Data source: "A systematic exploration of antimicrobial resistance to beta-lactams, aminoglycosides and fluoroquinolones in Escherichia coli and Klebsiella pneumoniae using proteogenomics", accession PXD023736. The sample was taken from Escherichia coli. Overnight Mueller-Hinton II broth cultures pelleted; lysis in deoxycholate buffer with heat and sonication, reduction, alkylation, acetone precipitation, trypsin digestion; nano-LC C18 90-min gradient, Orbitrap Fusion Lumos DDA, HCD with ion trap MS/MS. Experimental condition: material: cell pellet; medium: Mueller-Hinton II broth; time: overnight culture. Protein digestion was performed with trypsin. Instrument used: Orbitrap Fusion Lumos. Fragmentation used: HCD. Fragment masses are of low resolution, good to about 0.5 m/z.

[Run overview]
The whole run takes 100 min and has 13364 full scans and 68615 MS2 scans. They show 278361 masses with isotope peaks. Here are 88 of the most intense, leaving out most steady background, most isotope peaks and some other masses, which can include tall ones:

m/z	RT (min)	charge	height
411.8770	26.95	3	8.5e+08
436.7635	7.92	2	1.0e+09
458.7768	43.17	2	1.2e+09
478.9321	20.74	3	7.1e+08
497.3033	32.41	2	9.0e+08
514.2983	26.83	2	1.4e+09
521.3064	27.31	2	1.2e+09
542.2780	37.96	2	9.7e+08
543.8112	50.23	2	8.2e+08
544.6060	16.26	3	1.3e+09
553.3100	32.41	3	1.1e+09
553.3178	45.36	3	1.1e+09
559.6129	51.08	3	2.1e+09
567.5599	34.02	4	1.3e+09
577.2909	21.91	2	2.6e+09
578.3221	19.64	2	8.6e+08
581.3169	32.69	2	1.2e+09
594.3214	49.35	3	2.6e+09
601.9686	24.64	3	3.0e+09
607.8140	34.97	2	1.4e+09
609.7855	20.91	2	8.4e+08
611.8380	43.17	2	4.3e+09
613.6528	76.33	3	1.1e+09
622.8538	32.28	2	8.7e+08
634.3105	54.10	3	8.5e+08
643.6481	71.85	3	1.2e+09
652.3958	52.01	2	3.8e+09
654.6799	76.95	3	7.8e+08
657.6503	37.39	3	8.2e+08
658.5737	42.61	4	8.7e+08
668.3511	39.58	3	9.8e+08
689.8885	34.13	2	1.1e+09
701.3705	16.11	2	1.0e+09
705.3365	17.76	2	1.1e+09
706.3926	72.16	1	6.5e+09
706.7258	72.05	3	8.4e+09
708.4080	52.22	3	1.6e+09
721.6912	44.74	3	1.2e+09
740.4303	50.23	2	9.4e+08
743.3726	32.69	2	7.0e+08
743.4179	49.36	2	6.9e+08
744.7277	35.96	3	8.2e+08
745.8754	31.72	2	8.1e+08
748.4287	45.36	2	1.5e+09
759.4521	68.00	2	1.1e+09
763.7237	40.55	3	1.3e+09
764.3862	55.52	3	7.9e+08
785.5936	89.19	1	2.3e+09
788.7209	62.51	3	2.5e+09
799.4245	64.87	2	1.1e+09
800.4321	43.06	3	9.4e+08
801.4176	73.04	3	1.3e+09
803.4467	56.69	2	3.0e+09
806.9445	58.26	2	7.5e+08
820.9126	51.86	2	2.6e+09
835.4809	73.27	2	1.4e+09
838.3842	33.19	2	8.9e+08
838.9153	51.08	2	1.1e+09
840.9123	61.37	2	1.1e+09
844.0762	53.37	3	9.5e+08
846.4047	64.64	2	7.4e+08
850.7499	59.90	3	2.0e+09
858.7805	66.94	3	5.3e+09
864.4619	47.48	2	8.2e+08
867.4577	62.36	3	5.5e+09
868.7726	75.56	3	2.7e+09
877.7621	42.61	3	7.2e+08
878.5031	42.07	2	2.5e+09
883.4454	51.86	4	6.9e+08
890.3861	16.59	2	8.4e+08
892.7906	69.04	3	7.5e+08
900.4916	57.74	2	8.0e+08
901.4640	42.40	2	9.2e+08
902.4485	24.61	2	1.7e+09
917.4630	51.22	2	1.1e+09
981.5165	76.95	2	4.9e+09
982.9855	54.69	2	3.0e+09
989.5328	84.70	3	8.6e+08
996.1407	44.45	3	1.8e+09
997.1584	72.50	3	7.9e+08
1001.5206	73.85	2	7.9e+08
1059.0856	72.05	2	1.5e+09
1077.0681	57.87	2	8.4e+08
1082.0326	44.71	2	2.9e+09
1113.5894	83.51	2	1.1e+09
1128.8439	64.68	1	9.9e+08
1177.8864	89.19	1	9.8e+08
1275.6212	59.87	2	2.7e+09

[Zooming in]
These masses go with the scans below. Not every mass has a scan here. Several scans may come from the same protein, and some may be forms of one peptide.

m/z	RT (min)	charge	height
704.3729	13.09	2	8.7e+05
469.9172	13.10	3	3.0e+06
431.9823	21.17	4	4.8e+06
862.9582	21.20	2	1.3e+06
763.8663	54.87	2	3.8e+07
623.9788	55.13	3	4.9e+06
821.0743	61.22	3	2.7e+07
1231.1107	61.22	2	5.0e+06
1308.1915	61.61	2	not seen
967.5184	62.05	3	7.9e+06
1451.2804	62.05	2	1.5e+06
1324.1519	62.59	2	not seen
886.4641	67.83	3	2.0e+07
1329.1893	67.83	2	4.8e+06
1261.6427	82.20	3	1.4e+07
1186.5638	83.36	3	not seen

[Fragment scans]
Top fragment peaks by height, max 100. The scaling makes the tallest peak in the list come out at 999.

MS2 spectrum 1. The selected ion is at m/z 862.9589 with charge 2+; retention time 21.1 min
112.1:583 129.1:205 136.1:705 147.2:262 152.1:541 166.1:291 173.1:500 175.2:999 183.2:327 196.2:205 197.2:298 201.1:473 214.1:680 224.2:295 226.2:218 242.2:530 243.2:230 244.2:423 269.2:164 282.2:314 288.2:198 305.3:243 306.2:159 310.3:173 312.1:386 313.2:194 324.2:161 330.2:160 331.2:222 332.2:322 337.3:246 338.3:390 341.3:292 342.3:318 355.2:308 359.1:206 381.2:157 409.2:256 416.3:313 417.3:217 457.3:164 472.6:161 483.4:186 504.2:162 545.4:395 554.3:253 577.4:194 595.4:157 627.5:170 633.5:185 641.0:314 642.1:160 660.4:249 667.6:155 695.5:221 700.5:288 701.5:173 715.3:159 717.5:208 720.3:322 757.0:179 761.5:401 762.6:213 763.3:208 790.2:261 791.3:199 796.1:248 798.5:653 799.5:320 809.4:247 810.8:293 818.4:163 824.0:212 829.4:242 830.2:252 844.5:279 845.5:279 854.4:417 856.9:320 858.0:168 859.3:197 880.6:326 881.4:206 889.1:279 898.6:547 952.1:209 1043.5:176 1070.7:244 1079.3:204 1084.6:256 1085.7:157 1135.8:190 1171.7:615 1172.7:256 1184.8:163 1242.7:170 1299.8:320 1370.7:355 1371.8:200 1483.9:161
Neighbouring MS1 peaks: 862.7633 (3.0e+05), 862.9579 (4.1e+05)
Interpretation: QLIAQSWHTDEIRK 0.99
Fragment matches:
mz,ion
129.1,y1-18
147.2,y1
214.1,a2
224.2,b2-18
242.2,b2
337.3,b3-18
338.3,b3-17
355.2,b3
409.2,b4-17
416.3,y3
545.4,y4
554.3,b5
660.4,y5
761.5,y6
762.6,y6 M+1
809.4,b7-18
854.4,p-18^2
898.6,y7
1084.6,y8
1085.7,y8 M+1
1171.7,y9
1172.7,y9 M+1
1299.8,y10
1370.7,y11
1371.8,y11 M+1
1483.9,y12

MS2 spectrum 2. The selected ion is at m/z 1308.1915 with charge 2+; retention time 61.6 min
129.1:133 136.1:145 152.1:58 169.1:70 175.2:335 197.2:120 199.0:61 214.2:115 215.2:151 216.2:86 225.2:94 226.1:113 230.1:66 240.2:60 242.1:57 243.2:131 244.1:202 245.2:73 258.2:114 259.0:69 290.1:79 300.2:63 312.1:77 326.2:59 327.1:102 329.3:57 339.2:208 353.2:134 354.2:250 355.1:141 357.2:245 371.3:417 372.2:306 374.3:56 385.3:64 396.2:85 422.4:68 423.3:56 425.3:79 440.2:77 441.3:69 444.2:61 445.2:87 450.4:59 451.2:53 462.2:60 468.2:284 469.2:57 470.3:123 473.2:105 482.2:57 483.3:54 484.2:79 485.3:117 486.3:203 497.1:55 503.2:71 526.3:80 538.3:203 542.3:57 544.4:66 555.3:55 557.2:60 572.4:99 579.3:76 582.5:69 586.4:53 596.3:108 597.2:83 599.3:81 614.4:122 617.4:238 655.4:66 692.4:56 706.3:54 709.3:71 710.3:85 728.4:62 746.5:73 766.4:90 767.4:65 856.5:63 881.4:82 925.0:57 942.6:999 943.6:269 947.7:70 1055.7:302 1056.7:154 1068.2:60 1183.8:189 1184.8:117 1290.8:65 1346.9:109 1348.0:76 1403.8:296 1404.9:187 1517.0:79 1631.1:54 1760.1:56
Interpretation: ELNEQLEENLGYKLPVEFVPVR 0.99
Fragment matches:
mz,ion
136.1,imm. Y
175.2,y1
215.2,a2
225.2,b2-18
226.1,b2-17
243.2,b2
329.3,a3
339.2,b3-18
353.2,y3-18
354.2,y3-17
357.2,b3
371.3,y3
468.2,b4-18
470.3,y4
486.3,b4
586.4,a5
596.3,b5-18
599.3,y5-18
614.4,b5
617.4,y5
709.3,b6-18
710.3,b6-17
728.4,y6-18
746.5,y6
856.5,b7
942.6,y8
943.6,y8 M+1
1055.7,y9
1056.7,y9 M+1
1183.8,y10
1184.8,y10 M+1
1346.9,y11
1348.0,y11 M+1
1403.8,y12
1404.9,y12 M+1
1517.0,y13
1631.1,y14
1760.1,y15

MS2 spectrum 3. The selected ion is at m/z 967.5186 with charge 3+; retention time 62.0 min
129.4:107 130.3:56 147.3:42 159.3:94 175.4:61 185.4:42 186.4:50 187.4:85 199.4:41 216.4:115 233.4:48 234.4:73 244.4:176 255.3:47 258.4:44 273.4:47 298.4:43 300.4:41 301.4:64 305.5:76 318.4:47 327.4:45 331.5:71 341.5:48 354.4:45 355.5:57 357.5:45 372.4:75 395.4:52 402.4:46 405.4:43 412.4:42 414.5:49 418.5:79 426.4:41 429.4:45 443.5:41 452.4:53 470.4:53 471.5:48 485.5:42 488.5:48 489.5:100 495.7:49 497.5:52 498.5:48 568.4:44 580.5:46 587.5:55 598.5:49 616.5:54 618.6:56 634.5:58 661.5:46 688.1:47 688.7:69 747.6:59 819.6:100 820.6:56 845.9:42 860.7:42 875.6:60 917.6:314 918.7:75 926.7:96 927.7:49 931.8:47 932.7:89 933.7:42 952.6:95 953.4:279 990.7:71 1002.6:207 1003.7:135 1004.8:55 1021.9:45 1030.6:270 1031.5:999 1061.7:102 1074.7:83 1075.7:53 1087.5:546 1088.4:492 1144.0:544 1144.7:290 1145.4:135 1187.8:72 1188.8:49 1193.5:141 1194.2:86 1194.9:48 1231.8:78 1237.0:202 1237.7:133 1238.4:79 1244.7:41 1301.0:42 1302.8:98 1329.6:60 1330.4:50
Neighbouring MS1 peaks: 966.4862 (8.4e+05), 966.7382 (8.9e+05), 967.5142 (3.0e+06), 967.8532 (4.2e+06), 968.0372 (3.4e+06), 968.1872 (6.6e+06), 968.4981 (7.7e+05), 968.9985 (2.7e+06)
Interpretation: GWGQSVIIGVAGSGQEISTRPFQLVTGR 0.99
Fragment matches:
mz,ion
159.3,imm. W
917.6,y8
918.7,y8 M+1
952.6,y18^2
1030.6,y20^2
1087.5,y21^2
1144.0,y22^2
1193.5,y23^2
1237.0,y24^2

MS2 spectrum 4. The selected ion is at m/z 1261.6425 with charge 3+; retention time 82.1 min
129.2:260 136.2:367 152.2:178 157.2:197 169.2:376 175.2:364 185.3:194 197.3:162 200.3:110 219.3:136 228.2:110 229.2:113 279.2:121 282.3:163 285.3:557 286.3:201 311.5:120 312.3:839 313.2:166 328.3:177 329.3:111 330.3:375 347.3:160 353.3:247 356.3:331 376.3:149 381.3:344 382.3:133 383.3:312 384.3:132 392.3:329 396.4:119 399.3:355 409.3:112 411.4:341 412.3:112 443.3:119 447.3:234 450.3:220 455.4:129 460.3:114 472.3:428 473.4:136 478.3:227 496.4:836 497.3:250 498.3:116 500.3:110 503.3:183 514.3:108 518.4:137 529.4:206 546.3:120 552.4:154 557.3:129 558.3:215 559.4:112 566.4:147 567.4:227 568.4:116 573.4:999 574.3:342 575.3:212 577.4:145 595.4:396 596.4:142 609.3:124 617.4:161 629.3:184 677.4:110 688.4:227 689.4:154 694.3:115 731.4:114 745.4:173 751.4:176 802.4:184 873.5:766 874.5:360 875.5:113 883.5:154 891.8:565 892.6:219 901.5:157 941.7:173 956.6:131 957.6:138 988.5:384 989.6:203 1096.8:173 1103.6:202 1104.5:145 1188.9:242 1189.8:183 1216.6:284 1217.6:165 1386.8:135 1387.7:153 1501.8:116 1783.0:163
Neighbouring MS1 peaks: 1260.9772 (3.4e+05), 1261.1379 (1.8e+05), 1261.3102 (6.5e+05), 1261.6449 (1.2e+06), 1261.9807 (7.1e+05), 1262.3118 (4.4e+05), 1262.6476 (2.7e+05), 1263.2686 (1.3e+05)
Interpretation: unknown

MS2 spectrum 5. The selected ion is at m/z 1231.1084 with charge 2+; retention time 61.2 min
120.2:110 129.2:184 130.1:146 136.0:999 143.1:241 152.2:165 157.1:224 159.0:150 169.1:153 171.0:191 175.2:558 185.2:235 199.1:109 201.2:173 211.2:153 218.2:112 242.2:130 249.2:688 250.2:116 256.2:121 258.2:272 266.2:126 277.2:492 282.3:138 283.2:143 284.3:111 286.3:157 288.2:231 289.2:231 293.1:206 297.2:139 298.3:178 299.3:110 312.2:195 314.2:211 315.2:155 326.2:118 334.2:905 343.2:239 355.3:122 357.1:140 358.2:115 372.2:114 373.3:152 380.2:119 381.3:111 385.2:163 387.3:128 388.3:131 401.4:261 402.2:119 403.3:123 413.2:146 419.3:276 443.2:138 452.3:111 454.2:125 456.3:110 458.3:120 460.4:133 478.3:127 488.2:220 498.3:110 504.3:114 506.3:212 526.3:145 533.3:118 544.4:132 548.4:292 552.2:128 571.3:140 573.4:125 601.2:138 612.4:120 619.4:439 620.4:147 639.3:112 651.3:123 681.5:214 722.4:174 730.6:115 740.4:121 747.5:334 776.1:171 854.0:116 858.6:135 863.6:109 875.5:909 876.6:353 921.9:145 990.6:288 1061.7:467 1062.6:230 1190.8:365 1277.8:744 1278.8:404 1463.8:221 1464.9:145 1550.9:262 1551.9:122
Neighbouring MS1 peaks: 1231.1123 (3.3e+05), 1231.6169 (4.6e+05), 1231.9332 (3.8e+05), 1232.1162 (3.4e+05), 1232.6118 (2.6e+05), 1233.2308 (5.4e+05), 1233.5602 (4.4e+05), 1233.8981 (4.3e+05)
Interpretation: YLGIGDYESWSEADKQAFLIR 0.99
Fragment matches:
mz,ion
120.2,imm. F
159.0,imm. W
175.2,y1
249.2,a2
277.2,b2
288.2,y2
334.2,b3
401.4,y3
419.3,a4
504.3,b5
548.4,y4
619.4,y5 or b6
747.5,y6
776.1,y13^2
858.6,y7-17
875.5,y7
876.6,y7 M+1
921.9,y15^2 or b16^2
990.6,y8
1061.7,y9
1062.6,y9 M+1
1190.8,y10
1277.8,y11
1278.8,y11 M+1
1463.8,y12
1464.9,y12 M+1
1550.9,y13
1551.9,y13 M+1

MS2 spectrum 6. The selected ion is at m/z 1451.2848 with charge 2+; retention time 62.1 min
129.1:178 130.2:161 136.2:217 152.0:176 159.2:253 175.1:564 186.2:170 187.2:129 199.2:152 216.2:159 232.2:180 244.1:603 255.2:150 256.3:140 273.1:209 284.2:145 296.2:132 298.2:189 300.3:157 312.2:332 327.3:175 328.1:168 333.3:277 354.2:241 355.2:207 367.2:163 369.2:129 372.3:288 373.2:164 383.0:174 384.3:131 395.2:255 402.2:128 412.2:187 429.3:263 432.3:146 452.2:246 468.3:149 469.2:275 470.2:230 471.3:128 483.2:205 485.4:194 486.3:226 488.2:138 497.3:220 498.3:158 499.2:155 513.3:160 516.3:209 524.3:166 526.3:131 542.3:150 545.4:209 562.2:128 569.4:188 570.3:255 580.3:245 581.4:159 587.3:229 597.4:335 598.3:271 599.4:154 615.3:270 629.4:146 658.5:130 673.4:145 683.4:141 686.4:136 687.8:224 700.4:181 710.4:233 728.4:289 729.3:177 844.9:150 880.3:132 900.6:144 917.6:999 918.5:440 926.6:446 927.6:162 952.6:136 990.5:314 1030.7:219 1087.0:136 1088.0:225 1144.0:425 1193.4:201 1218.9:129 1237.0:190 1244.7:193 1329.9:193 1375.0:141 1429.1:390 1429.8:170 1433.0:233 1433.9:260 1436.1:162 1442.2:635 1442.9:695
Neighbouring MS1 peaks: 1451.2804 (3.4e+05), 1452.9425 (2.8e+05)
Interpretation: GWGQSVIIGVAGSGQEISTRPFQLVTGR as its M+1 isotope 0.99
Fragment matches:
mz,ion
159.2,imm. W
175.1,y1
216.2,a2
232.2,y2
244.1,b2
273.1,a3
333.3,y3
412.2,b4-17
429.3,b4
432.3,y4
488.2,a5
516.3,b5
545.4,y5
587.3,a6
597.4,b6-18
615.3,b6
673.4,y6
700.4,a7
710.4,b7-18
728.4,b7
729.3,b7 M+1
917.6,y8
918.5,y8 M+1
952.6,y18^2
1030.7,y20^2
1144.0,y22^2
1193.4,y23^2
1244.7,y11-17
1442.2,p-18^2

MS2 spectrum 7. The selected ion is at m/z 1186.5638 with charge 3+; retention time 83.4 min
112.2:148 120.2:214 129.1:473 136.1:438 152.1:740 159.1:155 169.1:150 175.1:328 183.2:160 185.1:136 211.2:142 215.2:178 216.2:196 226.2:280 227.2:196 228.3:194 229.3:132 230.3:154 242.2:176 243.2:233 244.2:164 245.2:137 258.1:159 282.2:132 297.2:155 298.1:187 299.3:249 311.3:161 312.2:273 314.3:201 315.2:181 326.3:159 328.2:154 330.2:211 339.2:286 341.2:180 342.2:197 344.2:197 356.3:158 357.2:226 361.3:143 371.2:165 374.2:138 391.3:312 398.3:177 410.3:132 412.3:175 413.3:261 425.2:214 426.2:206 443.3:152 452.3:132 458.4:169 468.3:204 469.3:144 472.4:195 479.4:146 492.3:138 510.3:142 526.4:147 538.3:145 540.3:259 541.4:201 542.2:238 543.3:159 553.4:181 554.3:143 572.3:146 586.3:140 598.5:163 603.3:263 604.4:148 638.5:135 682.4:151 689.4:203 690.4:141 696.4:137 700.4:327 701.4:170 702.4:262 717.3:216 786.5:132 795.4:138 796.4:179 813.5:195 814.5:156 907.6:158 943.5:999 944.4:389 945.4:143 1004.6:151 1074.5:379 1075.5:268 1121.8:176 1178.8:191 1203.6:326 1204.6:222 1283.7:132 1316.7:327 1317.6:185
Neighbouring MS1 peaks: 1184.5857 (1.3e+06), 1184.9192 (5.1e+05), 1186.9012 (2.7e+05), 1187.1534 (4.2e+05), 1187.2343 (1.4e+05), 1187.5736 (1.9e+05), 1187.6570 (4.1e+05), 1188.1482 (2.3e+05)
Interpretation: GASQQVELPPFAEFWQANQLIEMPENPDSER 0.90
Fragment matches:
mz,ion
120.2,imm. F
129.1,b2
159.1,imm. W
175.1,y1
216.2,b3
344.2,b4
374.2,y3-17
391.3,y3
472.4,y8^2 or b5
586.3,y5-17
603.3,y5
700.4,b7
701.4,b7 M+1
717.3,y6
795.4,b8-18
796.4,b8-17
813.5,b8
943.5,y8
944.4,y8 M+1
1074.5,y9
1075.5,y9 M+1
1121.8,b20^2
1203.6,y10
1204.6,y10 M+1
1316.7,y11
1317.6,y11 M+1

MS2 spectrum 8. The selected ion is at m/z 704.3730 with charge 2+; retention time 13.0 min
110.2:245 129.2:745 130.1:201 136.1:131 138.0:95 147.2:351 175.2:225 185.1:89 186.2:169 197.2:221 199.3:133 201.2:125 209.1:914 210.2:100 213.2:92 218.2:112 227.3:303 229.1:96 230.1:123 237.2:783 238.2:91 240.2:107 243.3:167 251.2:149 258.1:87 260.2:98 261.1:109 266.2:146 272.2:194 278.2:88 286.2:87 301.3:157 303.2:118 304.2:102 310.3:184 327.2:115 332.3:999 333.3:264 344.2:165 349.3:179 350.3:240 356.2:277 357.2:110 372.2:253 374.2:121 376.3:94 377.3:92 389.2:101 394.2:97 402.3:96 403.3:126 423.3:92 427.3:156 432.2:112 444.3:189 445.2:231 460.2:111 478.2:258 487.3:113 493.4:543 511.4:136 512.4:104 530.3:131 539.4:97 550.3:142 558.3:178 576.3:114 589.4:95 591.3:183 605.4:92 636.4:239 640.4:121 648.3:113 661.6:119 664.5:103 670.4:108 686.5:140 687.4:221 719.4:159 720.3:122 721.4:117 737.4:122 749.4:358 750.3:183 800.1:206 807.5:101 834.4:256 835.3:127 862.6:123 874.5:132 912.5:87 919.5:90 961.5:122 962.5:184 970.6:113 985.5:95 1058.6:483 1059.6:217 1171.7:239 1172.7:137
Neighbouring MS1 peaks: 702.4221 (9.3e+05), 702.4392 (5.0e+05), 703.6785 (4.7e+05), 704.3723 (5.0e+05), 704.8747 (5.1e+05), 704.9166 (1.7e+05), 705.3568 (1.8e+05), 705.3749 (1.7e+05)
Interpretation: HVLPSHAQDIYK 0.99
Fragment matches:
mz,ion
129.2,y1-18
136.1,imm. Y
147.2,y1
209.1,a2
237.2,b2
310.3,y2
332.3,b3-18
350.3,b3
423.3,y3
493.4,b9^2
737.4,y6
874.5,y7
961.5,y8
985.5,b9
1058.6,y9
1059.6,y9 M+1
1171.7,y10
1172.7,y10 M+1

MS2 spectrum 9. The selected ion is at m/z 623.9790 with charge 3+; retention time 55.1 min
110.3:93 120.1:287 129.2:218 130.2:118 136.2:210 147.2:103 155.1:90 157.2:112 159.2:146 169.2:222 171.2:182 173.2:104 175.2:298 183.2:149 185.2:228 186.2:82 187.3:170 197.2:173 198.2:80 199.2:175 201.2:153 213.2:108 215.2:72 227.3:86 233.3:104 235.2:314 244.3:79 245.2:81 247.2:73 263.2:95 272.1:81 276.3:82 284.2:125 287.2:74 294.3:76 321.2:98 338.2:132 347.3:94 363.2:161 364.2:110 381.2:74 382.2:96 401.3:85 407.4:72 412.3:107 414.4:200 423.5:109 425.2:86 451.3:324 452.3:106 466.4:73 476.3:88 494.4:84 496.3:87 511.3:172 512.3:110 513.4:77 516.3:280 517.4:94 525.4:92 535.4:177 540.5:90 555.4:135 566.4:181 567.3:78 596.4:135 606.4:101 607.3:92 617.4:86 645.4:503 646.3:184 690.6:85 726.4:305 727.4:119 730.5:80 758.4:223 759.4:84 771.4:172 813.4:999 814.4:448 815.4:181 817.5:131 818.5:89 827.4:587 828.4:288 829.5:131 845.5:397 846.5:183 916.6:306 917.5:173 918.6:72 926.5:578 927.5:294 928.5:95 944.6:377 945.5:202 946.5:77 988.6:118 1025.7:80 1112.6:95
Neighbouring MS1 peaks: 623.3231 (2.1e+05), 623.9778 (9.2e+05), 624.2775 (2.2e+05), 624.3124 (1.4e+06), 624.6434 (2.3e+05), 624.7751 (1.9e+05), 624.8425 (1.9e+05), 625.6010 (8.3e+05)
Interpretation: RIMDELSVISC[Carbamidomethyl]DLYR 0.99
Fragment matches:
mz,ion
129.2,a1
136.2,imm. Y
157.2,y1-18
175.2,y1
201.2,b3^2
321.2,y2-17
338.2,y2
401.3,b3
407.4,y6^2
423.5,b7^2
451.3,y3
452.3,y3 M+1
516.3,b4
517.4,b4 M+1
566.4,y4
567.3,y4 M+1
645.4,b5
646.3,b5 M+1
726.4,y5
727.4,y5 M+1
730.5,a6
758.4,b6
759.4,b6 M+1
813.4,y6
814.4,y6 M+1
827.4,b7-18
828.4,b7-18 M+1
845.5,b7
846.5,b7 M+1
926.5,y7
927.5,y7 M+1
944.6,b8
945.5,b8 M+1
1025.7,y8
1112.6,y9

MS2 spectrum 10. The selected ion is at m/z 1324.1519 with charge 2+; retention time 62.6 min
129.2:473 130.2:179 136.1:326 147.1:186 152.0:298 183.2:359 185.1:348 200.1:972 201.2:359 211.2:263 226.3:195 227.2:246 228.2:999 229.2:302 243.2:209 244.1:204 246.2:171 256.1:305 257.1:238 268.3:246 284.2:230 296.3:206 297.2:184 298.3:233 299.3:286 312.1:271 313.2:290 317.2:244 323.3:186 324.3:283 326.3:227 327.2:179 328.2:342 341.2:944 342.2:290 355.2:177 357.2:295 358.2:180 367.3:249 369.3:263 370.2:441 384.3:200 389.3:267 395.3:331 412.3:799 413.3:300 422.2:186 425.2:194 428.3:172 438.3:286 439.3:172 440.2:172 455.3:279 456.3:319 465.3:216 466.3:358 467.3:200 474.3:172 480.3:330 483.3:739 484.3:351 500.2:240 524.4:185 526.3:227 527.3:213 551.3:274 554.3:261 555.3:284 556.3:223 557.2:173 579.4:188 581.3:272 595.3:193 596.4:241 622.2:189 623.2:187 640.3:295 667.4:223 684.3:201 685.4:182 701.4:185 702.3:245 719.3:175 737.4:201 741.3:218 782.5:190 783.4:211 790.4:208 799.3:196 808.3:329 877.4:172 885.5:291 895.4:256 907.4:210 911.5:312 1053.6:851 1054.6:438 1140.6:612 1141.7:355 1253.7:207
Interpretation: NLIAALEDNDDPIISPAGSC[Carbamidomethyl]TYAVK 0.99
Fragment matches:
mz,ion
129.2,y1-18
136.1,imm. Y
147.1,y1
200.1,a2
211.2,b2-17
228.2,b2
246.2,y2
313.2,a3
317.2,y3
323.3,b3-18
324.3,b3-17
341.2,b3
384.3,a4
395.3,b4-17
412.3,b4
413.3,b4 M+1
455.3,a5
465.3,b5-18
466.3,b5-17
480.3,y4
483.3,b5
579.4,b6-17
581.3,y5
596.4,b6
741.3,y6
885.5,y8
1053.6,y10
1054.6,y10 M+1
1140.6,y11
1141.7,y11 M+1
1253.7,y12

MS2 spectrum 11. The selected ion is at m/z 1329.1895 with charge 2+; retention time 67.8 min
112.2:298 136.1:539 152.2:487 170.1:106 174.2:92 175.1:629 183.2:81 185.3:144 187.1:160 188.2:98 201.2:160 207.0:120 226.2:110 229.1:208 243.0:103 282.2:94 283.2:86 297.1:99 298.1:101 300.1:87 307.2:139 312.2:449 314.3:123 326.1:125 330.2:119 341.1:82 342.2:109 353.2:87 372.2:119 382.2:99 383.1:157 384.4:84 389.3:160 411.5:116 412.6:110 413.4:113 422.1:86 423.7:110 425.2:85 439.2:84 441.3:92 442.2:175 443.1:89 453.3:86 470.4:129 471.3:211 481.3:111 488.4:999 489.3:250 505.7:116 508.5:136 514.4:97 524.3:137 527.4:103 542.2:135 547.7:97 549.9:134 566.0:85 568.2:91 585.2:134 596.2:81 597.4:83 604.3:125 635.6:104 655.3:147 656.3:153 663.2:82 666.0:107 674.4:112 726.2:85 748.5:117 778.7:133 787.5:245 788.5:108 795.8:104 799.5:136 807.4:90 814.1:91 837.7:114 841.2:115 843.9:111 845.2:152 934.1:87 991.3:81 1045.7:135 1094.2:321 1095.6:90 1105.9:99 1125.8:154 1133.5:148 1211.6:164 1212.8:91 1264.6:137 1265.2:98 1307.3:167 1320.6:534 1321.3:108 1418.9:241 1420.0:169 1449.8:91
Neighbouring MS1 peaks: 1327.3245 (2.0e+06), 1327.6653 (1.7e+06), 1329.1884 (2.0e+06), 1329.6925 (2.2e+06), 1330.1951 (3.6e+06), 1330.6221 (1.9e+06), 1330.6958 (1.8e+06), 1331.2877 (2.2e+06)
Interpretation: EVLEALANERNPLYEEIADVTIR 0.99
Fragment matches:
mz,ion
136.1,imm. Y
175.1,y1
201.2,a2
229.1,b2
314.3,a3
342.2,b3
389.3,y3
453.3,b4-18
470.4,y4-18
471.3,b4
488.4,y4
489.3,y4 M+1
514.4,a5
524.3,b5-18
542.2,b5
655.3,b6
674.4,y6
787.5,y7
788.5,y7 M+1
845.2,y14^2
1045.7,y9
1094.2,y19^2
1125.8,b10
1320.6,p-18^2
1418.9,y12
1420.0,y12 M+1
1449.8,b13

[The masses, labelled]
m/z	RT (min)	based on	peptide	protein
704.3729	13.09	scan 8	HVLPSHAQDIYK	chaB
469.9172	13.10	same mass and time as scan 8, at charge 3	HVLPSHAQDIYK	chaB
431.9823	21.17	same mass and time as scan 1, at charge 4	QLIAQSWHTDEIRK	ppc
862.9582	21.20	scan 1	QLIAQSWHTDEIRK	ppc
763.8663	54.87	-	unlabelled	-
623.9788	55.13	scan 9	RIMDELSVISC[Carbamidomethyl]DLYR	ppc
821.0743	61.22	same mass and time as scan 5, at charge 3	YLGIGDYESWSEADKQAFLIR	ppc
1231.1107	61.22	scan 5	YLGIGDYESWSEADKQAFLIR	ppc
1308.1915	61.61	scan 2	ELNEQLEENLGYKLPVEFVPVR	ppc
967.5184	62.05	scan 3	GWGQSVIIGVAGSGQEISTRPFQLVTGR	frmA
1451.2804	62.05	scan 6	GWGQSVIIGVAGSGQEISTRPFQLVTGR as its M+1 isotope	frmA
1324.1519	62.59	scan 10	NLIAALEDNDDPIISPAGSC[Carbamidomethyl]TYAVK	ykgE
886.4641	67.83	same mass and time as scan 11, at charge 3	EVLEALANERNPLYEEIADVTIR	aroK
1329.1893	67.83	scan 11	EVLEALANERNPLYEEIADVTIR	aroK
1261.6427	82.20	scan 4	unlabelled	-
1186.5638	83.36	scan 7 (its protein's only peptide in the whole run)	GASQQVELPPFAEFWQANQLIEMPENPDSER	bisC (rests on one peptide)

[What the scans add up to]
- Scans 1, 2, 5 and 9: 4 peptides of Phosphoenolpyruvate carboxylase (ppc, Q8X743). These scans cover residues 180-193, 223-244, 412-432 and 655-669 of its 883 residues.